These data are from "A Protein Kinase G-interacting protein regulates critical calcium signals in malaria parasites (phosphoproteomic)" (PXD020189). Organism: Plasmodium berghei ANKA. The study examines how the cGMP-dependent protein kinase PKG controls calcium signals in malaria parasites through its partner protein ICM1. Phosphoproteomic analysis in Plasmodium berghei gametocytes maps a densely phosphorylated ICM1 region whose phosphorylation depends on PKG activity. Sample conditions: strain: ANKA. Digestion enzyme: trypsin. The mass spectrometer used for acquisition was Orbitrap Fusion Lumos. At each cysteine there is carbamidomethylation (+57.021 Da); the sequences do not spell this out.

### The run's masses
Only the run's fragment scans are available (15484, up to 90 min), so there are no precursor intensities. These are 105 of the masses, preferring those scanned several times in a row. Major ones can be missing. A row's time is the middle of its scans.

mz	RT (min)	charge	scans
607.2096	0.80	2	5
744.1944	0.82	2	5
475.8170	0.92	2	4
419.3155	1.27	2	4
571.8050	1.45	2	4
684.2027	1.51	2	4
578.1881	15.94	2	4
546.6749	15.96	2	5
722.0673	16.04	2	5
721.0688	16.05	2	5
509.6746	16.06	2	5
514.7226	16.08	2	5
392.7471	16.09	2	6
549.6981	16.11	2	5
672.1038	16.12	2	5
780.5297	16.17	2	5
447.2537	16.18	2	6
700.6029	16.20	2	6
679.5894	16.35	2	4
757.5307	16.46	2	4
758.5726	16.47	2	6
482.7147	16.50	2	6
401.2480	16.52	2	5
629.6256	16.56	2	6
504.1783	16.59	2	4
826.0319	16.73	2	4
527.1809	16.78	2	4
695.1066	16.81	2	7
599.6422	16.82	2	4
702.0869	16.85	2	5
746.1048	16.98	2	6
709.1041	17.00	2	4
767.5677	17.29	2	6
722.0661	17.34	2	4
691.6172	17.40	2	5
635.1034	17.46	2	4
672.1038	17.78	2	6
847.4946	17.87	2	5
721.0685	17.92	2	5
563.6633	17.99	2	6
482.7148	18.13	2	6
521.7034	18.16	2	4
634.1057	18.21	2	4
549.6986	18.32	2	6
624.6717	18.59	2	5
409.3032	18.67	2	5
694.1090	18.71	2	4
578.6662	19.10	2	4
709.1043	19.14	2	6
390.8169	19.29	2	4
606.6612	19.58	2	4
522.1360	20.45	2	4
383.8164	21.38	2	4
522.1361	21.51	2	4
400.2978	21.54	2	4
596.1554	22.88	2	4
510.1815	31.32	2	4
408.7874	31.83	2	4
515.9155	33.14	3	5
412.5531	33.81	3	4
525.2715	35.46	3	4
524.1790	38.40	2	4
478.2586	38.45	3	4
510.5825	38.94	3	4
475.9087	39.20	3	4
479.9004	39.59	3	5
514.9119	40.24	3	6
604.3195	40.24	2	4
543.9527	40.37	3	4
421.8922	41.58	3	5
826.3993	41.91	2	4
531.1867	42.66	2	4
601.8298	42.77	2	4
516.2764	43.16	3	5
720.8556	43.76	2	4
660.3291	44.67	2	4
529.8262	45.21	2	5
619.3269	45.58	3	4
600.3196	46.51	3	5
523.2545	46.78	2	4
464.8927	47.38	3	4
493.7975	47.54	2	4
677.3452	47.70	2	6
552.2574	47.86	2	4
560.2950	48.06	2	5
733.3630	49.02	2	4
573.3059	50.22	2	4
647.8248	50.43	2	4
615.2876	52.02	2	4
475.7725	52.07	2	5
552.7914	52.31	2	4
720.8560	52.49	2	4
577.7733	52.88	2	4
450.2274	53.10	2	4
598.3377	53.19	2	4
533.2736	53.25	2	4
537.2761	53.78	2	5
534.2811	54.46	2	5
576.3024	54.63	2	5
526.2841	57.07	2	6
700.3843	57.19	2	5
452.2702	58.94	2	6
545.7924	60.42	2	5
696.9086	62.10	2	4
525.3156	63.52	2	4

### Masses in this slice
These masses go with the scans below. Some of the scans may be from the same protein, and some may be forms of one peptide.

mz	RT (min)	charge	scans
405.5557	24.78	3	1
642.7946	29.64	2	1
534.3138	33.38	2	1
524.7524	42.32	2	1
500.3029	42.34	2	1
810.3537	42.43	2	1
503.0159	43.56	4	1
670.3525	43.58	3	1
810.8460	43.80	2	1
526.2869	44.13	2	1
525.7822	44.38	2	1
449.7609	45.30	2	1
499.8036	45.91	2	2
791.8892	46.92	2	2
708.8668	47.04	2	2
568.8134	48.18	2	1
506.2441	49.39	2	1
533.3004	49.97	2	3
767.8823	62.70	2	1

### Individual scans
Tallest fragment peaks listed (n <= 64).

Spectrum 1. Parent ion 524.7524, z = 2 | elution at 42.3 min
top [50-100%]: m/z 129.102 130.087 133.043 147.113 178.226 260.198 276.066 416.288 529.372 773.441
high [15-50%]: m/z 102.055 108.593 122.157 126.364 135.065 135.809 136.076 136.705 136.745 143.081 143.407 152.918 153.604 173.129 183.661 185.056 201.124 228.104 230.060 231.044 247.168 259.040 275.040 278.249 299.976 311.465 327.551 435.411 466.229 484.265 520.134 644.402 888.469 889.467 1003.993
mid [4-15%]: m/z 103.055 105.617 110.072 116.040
Fragment annotation: 147.113 (y_1 +K), 260.198 (y_2 +I), 416.288 (y_4 +GV), 529.372 (y_5 +I), 644.402 (y_6 +D), 773.441 (y_7 +E), 888.469 (y_8 +D), 276.066 (b_2 +CD), 520.134 (b_4 +ED), 129.102 (y_1-H2O), 130.087 (y_1-NH3), 133.043 (a_1), 102.055 (imm(E)), 889.467 (y_8 M+1)
Proposed sequence: CDEDIGVIK [almost certain, 99%]
Source protein: LCCL domain-containing protein (PBANKA_1035200, A0A509ANB6)

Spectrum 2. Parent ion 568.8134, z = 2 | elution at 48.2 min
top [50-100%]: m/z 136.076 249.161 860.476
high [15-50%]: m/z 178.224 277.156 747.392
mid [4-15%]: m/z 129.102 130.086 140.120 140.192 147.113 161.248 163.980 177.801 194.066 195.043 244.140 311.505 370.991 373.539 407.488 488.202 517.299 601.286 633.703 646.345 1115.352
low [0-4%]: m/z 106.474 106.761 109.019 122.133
Fragment annotation: 147.113 (y_1 +K), 517.299 (y_4 +QEI), 646.345 (y_5 +E), 747.392 (y_6 +T), 860.476 (y_7 +L), 277.156 (b_2 +YI), 129.102 (y_1-H2O), 130.086 (y_1-NH3), 249.161 (a_2), 488.202 (TEQE internal), 136.076 (imm(Y))
Proposed sequence: YILTEQEIK [almost certain, 99%]
Source protein: LCCL domain-containing protein (PBANKA_1035200, A0A509ANB6)

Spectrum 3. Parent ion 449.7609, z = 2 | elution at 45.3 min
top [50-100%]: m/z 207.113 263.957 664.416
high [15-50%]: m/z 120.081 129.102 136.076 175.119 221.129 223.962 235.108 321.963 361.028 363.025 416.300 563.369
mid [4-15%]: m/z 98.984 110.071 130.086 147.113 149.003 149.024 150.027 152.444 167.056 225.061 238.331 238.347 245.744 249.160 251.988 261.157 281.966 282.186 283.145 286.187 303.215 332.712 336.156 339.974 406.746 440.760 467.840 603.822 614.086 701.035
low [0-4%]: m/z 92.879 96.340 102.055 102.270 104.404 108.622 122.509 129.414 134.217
Fragment annotation: 175.119 (y_1 +R), 303.215 (y_2 +K), 416.300 (y_3 +L), 563.369 (y_4 +F), 282.186 (y_4++), 664.416 (y_5 +T), 332.712 (y_5++), 235.108 (b_2 +SF), 336.156 (b_3 +T), 286.187 (y_2-NH3), 207.113 (a_2), 440.760 (precursor-H2O++), 120.081 (imm(F))
Proposed sequence: SFTFLKR [highly likely, 95%]
Source protein: LCCL domain-containing protein (PBANKA_1035200, A0A509ANB6)

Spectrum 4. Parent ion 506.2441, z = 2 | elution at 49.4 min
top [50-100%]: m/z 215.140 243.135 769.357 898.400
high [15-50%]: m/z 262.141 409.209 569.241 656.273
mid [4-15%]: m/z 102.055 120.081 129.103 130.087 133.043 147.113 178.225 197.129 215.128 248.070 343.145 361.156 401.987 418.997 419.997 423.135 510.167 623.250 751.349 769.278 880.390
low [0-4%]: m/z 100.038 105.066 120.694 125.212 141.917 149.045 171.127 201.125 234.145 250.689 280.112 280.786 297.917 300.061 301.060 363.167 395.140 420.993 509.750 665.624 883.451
Fragment annotation: 147.113 (y_1 +K), 262.141 (y_2 +D), 409.209 (y_3 +F), 569.241 (y_4 +C), 656.273 (y_5 +S), 769.357 (y_6 +L), 898.400 (y_7 +E), 243.135 (b_2 +IE), 129.103 (y_1-H2O), 130.087 (y_1-NH3), 751.349 (y_6-H2O), 880.390 (y_7-H2O), 215.140 (a_2), 201.125 (LS internal), 248.070 (SC internal), 343.145 (LSC-H2O internal), 361.156 (LSC internal), 395.140 (SCF internal), 423.135 (CFD internal), 510.167 (SCFD internal), 102.055 (imm(E)), 120.081 (imm(F)), 133.043 (imm(C(cam)))
Proposed sequence: IELSCFDK [almost certain, 99%]
Source protein: LCCL domain-containing protein (PBANKA_1035200, A0A509ANB6)

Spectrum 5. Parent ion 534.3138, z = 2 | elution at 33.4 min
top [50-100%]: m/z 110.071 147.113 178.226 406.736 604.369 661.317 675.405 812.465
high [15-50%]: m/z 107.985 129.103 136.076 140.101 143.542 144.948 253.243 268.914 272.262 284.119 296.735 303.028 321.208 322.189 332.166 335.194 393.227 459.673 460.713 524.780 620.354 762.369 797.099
Fragment annotation: 147.113 (y_1 +K), 335.194 (y_3 +ST), 604.369 (y_6 +GVI), 675.405 (y_7 +A), 812.465 (y_8 +H), 406.736 (y_8++), 393.227 (b_4), 620.354 (b_7 +AGV), 129.103 (y_1-H2O), 322.189 (AIH internal), 110.071 (imm(H))
Proposed sequence: AAIHAGVISTK [almost certain, 99%]
Source protein: LCCL domain-containing protein (PBANKA_1035200, A0A509ANB6)

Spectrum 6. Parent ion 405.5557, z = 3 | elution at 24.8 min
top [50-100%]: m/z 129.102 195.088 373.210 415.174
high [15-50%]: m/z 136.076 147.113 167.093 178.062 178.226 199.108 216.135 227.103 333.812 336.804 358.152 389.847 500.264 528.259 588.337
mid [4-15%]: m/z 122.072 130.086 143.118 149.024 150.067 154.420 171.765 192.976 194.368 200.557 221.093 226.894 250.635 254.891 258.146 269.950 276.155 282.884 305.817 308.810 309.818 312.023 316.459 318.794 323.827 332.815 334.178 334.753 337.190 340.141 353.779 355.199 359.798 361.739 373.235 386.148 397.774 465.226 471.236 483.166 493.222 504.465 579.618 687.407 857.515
Fragment annotation: 147.113 (y_1 +K), 276.155 (y_2 +E), 373.210 (y_3 +P), 588.337 (y_5 +SK), 687.407 (y_6 +V), 857.515 (y_8 +GI), 195.088 (b_2 +GH), 358.152 (b_3 +Y), 415.174 (b_4 +G), 528.259 (b_5 +I), 129.102 (y_1-H2O), 130.086 (y_1-NH3), 258.146 (y_2-H2O), 355.199 (y_3-H2O), 340.141 (b_3-H2O), 167.093 (a_2), 500.264 (a_5), 199.108 (PE-CO internal), 216.135 (SK internal), 221.093 (YG internal), 227.103 (PE internal), 334.178 (YGI internal), 471.236 (HYGI internal), 136.076 (imm(Y))
Proposed sequence: GHYGIVSKPEK [almost certain, 99%]
Source protein: LCCL domain-containing protein (PBANKA_1035200, A0A509ANB6)

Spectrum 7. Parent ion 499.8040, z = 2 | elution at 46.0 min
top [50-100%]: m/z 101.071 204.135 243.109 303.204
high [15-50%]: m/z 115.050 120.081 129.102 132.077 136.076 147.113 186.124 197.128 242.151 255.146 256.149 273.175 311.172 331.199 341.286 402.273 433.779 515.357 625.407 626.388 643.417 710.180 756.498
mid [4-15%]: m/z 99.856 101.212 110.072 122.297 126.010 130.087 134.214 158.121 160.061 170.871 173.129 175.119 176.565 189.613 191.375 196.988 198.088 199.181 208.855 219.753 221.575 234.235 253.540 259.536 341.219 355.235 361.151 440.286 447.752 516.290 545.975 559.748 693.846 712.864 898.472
Fragment annotation: 147.113 (y_1 +K), 204.135 (y_2 +G), 303.204 (y_3 +V), 402.273 (y_4 +V), 515.357 (y_5 +I), 643.417 (y_6 +Q), 756.498 (y_7 +I), 115.050 (b_2 +GG), 243.109 (b_3 +Q), 129.102 (y_1-H2O), 130.087 (y_1-NH3), 186.124 (y_2-H2O), 626.388 (y_6-NH3), 341.219 (QIV internal), 355.235 (IQI internal), 440.286 (QIVV internal), 101.071 (imm(Q))
Proposed sequence: GGQIQIVVGK [almost certain, 99%]
Source protein: LCCL domain-containing protein (PBANKA_1035200, A0A509ANB6)

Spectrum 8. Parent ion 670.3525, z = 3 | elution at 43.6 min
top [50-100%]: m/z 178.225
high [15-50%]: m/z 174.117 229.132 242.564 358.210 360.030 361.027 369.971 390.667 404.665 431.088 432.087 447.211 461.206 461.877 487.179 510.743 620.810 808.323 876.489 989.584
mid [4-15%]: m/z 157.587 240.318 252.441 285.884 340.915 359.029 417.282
Fragment annotation: 358.210 (y_3 +PNK), 989.584 (y_8), 808.323 (b_6), 404.665 (b_6++), 461.206 (b_7++ +L), 510.743 (b_8++ +V)
Proposed sequence: FEHPCHLVLIYNKPNK [highly likely, 90%]
Source protein: LCCL domain-containing protein (PBANKA_1035200, A0A509ANB6)

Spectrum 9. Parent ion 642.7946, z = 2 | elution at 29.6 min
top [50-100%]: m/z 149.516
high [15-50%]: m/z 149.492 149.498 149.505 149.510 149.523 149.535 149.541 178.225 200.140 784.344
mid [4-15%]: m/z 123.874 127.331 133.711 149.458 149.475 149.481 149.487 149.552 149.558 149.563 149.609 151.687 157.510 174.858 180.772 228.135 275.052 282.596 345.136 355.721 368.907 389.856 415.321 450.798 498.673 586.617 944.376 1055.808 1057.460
Fragment annotation: 784.344 (y_6), 944.376 (y_7 +C), 1057.460 (y_8 +I), 228.135 (b_2 +NI), 200.140 (a_2)
Proposed sequence: NIICPENCHK [highly likely, 90%]
Source protein: LCCL domain-containing protein (PBANKA_1035200, A0A509ANB6)

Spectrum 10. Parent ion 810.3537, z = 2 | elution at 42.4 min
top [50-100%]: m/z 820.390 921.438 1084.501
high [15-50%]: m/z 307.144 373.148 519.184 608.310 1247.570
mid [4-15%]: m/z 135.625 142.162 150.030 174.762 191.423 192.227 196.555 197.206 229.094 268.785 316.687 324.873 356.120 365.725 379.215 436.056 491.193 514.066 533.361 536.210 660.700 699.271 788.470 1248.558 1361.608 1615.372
Fragment annotation: 307.144 (y_2 +CK), 608.310 (y_5 +TSI), 820.390 (y_7 +PD), 921.438 (y_8 +T), 1084.501 (y_9 +Y), 1247.570 (y_10 +Y), 1361.608 (y_11 +N), 373.148 (b_4), 536.210 (b_5 +Y), 699.271 (b_6 +Y), 356.120 (b_4-NH3), 519.184 (b_5-NH3), 229.094 (NN internal)
Proposed sequence: GSNNYYTPDTSICK [almost certain, 99%]
Source protein: LCCL domain-containing protein (PBANKA_1035200, A0A509ANB6)

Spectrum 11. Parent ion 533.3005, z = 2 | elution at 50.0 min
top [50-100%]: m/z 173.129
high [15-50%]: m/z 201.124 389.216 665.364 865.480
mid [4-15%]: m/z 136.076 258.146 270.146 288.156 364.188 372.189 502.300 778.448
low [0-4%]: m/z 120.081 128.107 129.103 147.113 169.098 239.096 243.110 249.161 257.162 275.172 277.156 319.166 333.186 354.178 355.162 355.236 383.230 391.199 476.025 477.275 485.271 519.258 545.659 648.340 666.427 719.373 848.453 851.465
Fragment annotation: 147.113 (y_1 +K), 275.172 (y_2 +Q), 389.216 (y_3 +N), 502.300 (y_4 +I), 665.364 (y_5 +Y), 333.186 (y_5++), 778.448 (y_6 +L), 865.480 (y_7 +S), 201.124 (b_2 +SI), 288.156 (b_3 +S), 129.103 (y_1-H2O), 257.162 (y_2-H2O), 258.146 (y_2-NH3), 372.189 (y_3-NH3), 485.271 (y_4-NH3), 648.340 (y_5-NH3), 848.453 (y_7-NH3), 270.146 (b_3-H2O), 383.230 (b_4-H2O), 173.129 (a_2), 243.110 (NQ internal), 249.161 (LY-CO internal), 277.156 (LY internal), 364.188 (SLY internal), 391.199 (YIN internal), 477.275 (ISLY internal), 519.258 (YINQ internal), 136.076 (imm(Y))
Proposed sequence: SISLYINQK [almost certain, 99%]
Source protein: LCCL domain-containing protein (PBANKA_1035200, A0A509ANB6)

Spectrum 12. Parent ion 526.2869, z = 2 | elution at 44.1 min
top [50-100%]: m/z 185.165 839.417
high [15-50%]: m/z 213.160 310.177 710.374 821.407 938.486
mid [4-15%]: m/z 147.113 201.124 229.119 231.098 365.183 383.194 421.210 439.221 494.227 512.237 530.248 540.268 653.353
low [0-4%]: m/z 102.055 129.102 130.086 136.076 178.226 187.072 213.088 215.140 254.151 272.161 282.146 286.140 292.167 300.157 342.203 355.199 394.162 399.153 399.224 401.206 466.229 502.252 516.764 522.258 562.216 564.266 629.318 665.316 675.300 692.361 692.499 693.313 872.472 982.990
Fragment annotation: 147.113 (y_1 +K), 310.177 (y_2 +Y), 439.221 (y_3 +E), 540.268 (y_4 +T), 653.353 (y_5 +L), 710.374 (y_6 +G), 839.417 (y_7 +E), 938.486 (y_8 +V), 213.160 (b_2 +IV), 342.203 (b_3 +E), 399.224 (b_4 +G), 129.102 (y_1-H2O), 130.086 (y_1-NH3), 292.167 (y_2-H2O), 421.210 (y_3-H2O), 522.258 (y_4-H2O), 692.361 (y_6-H2O), 821.407 (y_7-H2O), 185.165 (a_2), 187.072 (EG internal), 201.124 (VE-CO internal), 213.088 (TE-H2O internal), 215.140 (LT internal), 229.119 (VE internal), 231.098 (TE internal), 254.151 (GLT-H2O internal), 272.161 (GLT internal), 282.146 (EGL-H2O internal), 286.140 (VEG internal), 300.157 (EGL internal), 394.162 (TEY internal), 401.206 (EGLT internal), 102.055 (imm(E)), 136.076 (imm(Y))
Proposed sequence: IVEGLTEYK [almost certain, 99%]
Source protein: LCCL domain-containing protein (PBANKA_1035200, A0A509ANB6)

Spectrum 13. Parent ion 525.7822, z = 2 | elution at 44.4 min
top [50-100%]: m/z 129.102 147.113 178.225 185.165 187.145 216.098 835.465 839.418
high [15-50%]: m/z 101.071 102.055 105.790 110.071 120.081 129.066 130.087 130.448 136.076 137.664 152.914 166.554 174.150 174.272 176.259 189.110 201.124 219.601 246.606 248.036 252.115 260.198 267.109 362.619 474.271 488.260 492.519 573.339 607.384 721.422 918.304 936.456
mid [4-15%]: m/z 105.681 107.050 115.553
Fragment annotation: 147.113 (y_1 +K), 260.198 (y_2 +I), 607.384 (y_5 +SFI), 721.422 (y_6 +N), 835.465 (y_7 +N), 216.098 (b_2 +TN), 129.102 (y_1-H2O), 130.087 (y_1-NH3), 120.081 (imm(F))
Proposed sequence: TNNNSFIIK [almost certain, 99%]
Source protein: LCCL domain-containing protein (PBANKA_1035200, A0A509ANB6)

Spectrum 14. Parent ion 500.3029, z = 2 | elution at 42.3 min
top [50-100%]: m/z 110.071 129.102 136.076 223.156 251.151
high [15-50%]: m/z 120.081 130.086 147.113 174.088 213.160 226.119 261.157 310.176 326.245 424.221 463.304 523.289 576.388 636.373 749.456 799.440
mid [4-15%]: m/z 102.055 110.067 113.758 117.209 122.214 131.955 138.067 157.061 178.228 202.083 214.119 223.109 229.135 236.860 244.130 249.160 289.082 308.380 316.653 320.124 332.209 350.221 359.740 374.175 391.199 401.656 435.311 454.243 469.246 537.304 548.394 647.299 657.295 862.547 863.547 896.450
Fragment annotation: 147.113 (y_1 +K), 261.157 (y_2 +N), 424.221 (y_3 +Y), 537.304 (y_4 +I), 749.456 (y_6 +VL), 862.547 (y_7 +I), 251.151 (b_2 +HI), 350.221 (b_3 +V), 463.304 (b_4 +L), 576.388 (b_5 +I), 129.102 (y_1-H2O), 130.086 (y_1-NH3), 244.130 (y_2-NH3), 332.209 (b_3-H2O), 223.156 (a_2), 435.311 (a_4), 548.394 (a_5), 213.160 (IV internal), 326.245 (IVL internal), 391.199 (IYN internal), 110.071 (imm(H)), 136.076 (imm(Y)), 863.547 (y_7 M+1)
Proposed sequence: HIVLIYNK [about even, 50%]; else HLVLIYNK [about even, 50%]
I/L variants: identical fragment masses.
Source protein: LCCL domain-containing protein (PBANKA_1035200, A0A509ANB6)

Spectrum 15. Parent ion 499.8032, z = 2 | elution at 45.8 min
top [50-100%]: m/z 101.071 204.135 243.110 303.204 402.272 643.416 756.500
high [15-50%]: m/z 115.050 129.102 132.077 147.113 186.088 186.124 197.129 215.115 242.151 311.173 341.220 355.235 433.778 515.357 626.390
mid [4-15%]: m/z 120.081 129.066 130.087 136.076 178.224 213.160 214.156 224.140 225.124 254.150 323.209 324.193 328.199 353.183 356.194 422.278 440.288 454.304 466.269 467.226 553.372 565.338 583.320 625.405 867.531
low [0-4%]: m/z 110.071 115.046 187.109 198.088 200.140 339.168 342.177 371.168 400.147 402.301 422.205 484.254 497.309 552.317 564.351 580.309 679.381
The same precursor as scan 7 and at about the same time. Shared peaks include scan 7's b_3, y_1, y_2, y_3, y_4, y_5, y_6 and y_7.
Fragment annotation: 147.113 (y_1 +K), 204.135 (y_2 +G), 303.204 (y_3 +V), 402.272 (y_4 +V), 515.357 (y_5 +I), 643.416 (y_6 +Q), 756.500 (y_7 +I), 115.050 (b_2 +GG), 243.110 (b_3 +Q), 356.194 (b_4 +I), 484.254 (b_5 +Q), 129.102 (y_1-H2O), 130.087 (y_1-NH3), 186.124 (y_2-H2O), 187.109 (y_2-NH3), 626.390 (y_6-NH3), 867.531 (y_8-NH3), 339.168 (b_4-NH3), 467.226 (b_5-NH3), 580.309 (b_6-NH3), 679.381 (b_7-NH3), 215.115 (a_3), 328.199 (a_4), 186.088 (GQ internal), 213.160 (IV internal), 214.156 (QI-CO internal), 242.151 (QI internal), 341.220 (QIV internal), 355.235 (IQI internal), 440.288 (QIVV internal), 454.304 (IQIV internal), 101.071 (imm(Q))
Proposed sequence: GGQIQIVVGK [almost certain, 99%]
Source protein: LCCL domain-containing protein (PBANKA_1035200, A0A509ANB6)

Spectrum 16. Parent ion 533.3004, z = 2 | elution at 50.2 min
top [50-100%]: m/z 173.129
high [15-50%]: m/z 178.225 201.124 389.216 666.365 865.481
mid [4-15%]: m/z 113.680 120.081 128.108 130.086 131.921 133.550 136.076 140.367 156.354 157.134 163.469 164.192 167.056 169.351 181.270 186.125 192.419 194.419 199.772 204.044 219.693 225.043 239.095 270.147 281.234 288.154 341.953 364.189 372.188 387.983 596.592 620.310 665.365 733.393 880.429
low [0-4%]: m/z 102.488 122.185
Same precursor as scan 11 and at about the same time. The peaks in common include that scan's b_2, b_3, y_3, y_5 and y_7.
Fragment annotation: 389.216 (y_3 +NQK), 665.365 (y_5 +YI), 865.481 (y_7 +SL), 201.124 (b_2 +SI), 288.154 (b_3 +S), 130.086 (y_1-NH3), 372.188 (y_3-NH3), 270.147 (b_3-H2O), 173.129 (a_2), 364.189 (SLY internal), 136.076 (imm(Y))
Proposed sequence: SISLYINQK [highly likely, 95%]
Source protein: LCCL domain-containing protein (PBANKA_1035200, A0A509ANB6)

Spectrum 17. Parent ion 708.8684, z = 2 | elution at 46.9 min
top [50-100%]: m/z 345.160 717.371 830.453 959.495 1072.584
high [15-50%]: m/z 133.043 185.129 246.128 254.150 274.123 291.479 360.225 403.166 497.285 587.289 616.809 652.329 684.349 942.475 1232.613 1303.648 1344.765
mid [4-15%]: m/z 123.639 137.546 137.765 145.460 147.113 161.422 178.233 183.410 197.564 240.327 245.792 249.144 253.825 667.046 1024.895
Fragment annotation: 147.113 (y_1 +K), 360.225 (y_3 +NV), 497.285 (y_4 +H), 717.371 (y_6 +GY), 830.453 (y_7 +L), 959.495 (y_8 +E), 1072.584 (y_9 +L), 1232.613 (y_10 +C), 616.809 (y_10++), 1303.648 (y_11 +A), 652.329 (y_11++), 185.129 (b_2 +IA), 345.160 (b_3 +C), 587.289 (b_5 +LE), 942.475 (y_8-NH3), 246.128 (CL-CO internal), 274.123 (CL internal), 403.166 (CLE internal), 133.043 (imm(C(cam)))
Proposed sequence: IACLELGYHNVK [almost certain, 99%]
Source protein: LCCL domain-containing protein (PBANKA_1035200, A0A509ANB6)

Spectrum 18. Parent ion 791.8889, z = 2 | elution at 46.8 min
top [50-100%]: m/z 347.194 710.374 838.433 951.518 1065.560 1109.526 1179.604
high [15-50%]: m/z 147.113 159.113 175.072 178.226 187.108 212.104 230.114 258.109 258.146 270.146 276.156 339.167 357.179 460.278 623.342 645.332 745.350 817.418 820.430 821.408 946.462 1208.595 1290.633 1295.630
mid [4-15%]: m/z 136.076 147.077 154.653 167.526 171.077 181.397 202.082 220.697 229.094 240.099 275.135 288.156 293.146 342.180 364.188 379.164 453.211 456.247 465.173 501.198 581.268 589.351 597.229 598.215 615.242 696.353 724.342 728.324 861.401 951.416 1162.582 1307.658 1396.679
Fragment annotation: 147.113 (y_1 +K), 276.156 (y_2 +E), 347.194 (y_3 +A), 460.278 (y_4 +I), 623.342 (y_5 +Y), 710.374 (y_6 +S), 838.433 (y_7 +Q), 951.518 (y_8 +I), 1065.560 (y_9 +N), 1179.604 (y_10 +N), 1307.658 (y_11 +Q), 175.072 (b_2 +SS), 745.350 (b_7), 258.146 (y_2-H2O), 820.430 (y_7-H2O), 821.408 (y_7-NH3), 1162.582 (y_10-NH3), 1290.633 (y_11-NH3), 645.332 (y_11-H2O++), 258.109 (b_3-H2O), 501.198 (b_5-NH3), 615.242 (b_6-NH3), 728.324 (b_7-NH3), 147.077 (a_2), 212.104 (TQ-H2O internal), 229.094 (NN internal), 230.114 (TQ internal), 342.180 (NNI internal), 364.188 (SYI internal), 379.164 (QSY internal), 136.076 (imm(Y))
Proposed sequence: SSTQNNIQSYIAEK [almost certain, 99%]
Source protein: LCCL domain-containing protein (PBANKA_1035200, A0A509ANB6)

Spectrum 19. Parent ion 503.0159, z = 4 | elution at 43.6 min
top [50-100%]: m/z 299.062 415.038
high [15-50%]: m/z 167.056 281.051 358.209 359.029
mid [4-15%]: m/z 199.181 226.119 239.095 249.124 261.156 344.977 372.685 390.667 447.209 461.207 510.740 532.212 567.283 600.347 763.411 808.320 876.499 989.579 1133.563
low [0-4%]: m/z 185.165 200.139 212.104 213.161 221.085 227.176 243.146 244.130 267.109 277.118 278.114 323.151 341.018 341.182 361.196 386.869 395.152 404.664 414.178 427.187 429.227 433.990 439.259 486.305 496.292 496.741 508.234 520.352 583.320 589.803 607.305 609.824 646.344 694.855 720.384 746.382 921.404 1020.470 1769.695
Same neutral mass as scan 8, in a different charge state and at about the same time. The peaks in common include scan 8's b_6, b_6++, b_7++, b_8++, y_3 and y_8.
Fragment annotation: 261.156 (y_2 +NK), 358.209 (y_3 +P), 486.305 (y_4 +K), 600.347 (y_5 +N), 763.411 (y_6 +Y), 876.499 (y_7 +I), 989.579 (y_8 +L), 433.990 (y_14++++), 277.118 (b_2 +FE), 414.178 (b_3 +H), 808.320 (b_6 +PCH), 404.664 (b_6++), 921.404 (b_7 +L), 461.207 (b_7++), 1020.470 (b_8 +V), 510.740 (b_8++), 1133.563 (b_9 +L), 567.283 (b_9++), 243.146 (y_2-H2O), 244.130 (y_2-NH3), 341.182 (y_3-NH3), 583.320 (y_5-NH3), 746.382 (y_6-NH3), 249.124 (a_2), 395.152 (HPC internal), 508.234 (PCHL internal), 532.212 (HPCH internal), 607.305 (PCHLV internal), 720.384 (PCHLVL internal)
Proposed sequence: FEHPCHLVLIYNKPNK [almost certain, 99%]
Source protein: LCCL domain-containing protein (PBANKA_1035200, A0A509ANB6)

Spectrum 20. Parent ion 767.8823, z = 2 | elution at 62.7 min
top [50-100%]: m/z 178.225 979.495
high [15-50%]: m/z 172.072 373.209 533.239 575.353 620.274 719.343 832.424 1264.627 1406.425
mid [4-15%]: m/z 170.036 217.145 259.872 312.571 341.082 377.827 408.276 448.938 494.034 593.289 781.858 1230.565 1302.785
Fragment annotation: 373.209 (y_3 +PEK), 533.239 (y_4 +C), 620.274 (y_5 +S), 719.343 (y_6 +V), 832.424 (y_7 +L), 979.495 (y_8 +F), 1264.627 (y_11 +GDI), 172.072 (b_2 +GN)
Proposed sequence: GNVGDIFLVSCPEK [almost certain, 99%]
Source protein: LCCL domain-containing protein (PBANKA_1035200, A0A509ANB6)

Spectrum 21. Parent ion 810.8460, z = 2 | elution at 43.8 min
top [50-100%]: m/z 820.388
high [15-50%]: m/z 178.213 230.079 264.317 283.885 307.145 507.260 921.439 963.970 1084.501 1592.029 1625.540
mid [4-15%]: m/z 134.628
Fragment annotation: 307.145 (y_2 +CK), 507.260 (y_4 +SI), 820.388 (y_7 +PDT), 921.439 (y_8 +T), 1084.501 (y_9 +Y), 230.079 (N[Deamidated]N internal)
Proposed sequence: GSN[Deamidated]NYYTPDTSICK [about even, 50%]; else GSNN[Deamidated]YYTPDTSICK [about even, 40%]
Source protein: LCCL domain-containing protein (PBANKA_1035200, A0A509ANB6)

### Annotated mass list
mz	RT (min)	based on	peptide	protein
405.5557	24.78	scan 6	GHYGIVSKPEK	LCCL domain-containing protein (A0A509ANB6)
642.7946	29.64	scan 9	NIICPENCHK	LCCL domain-containing protein (A0A509ANB6)
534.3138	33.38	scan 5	AAIHAGVISTK	LCCL domain-containing protein (A0A509ANB6)
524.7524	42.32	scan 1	CDEDIGVIK	LCCL domain-containing protein (A0A509ANB6)
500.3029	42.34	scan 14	HIVLIYNK (I or L uncertain)	LCCL domain-containing protein (A0A509ANB6)
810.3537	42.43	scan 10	GSNNYYTPDTSICK	LCCL domain-containing protein (A0A509ANB6)
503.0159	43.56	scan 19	FEHPCHLVLIYNKPNK	LCCL domain-containing protein (A0A509ANB6)
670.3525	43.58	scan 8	FEHPCHLVLIYNKPNK	LCCL domain-containing protein (A0A509ANB6)
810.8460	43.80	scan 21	GSN[Deamidated]NYYTPDTSICK (uncertain)	LCCL domain-containing protein (A0A509ANB6)
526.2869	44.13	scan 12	IVEGLTEYK	LCCL domain-containing protein (A0A509ANB6)
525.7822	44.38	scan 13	TNNNSFIIK	LCCL domain-containing protein (A0A509ANB6)
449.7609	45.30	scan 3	SFTFLKR	LCCL domain-containing protein (A0A509ANB6)
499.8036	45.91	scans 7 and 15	GGQIQIVVGK	LCCL domain-containing protein (A0A509ANB6)
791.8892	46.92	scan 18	SSTQNNIQSYIAEK	LCCL domain-containing protein (A0A509ANB6)
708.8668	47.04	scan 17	IACLELGYHNVK	LCCL domain-containing protein (A0A509ANB6)
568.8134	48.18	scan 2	YILTEQEIK	LCCL domain-containing protein (A0A509ANB6)
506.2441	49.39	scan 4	IELSCFDK	LCCL domain-containing protein (A0A509ANB6)
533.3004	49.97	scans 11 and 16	SISLYINQK	LCCL domain-containing protein (A0A509ANB6)
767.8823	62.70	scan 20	GNVGDIFLVSCPEK	LCCL domain-containing protein (A0A509ANB6)

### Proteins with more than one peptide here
- Scans 1, 2, 3, 4, 5, 6, 7, 8, 9, 10, 11, 12, 13, 14, 15, 16, 17, 18, 19, 20 and 21: 17 peptides of LCCL domain-containing protein (PBANKA_1035200, A0A509ANB6). These scans cover residues 574-585, 684-691, 701-723, 938-962, 1004-1012, 1115-1128, 1155-1172, 1176-1186, 1223-1232, 1252-1272, 1279-1292 and 1296-1302 of its 1304 residues.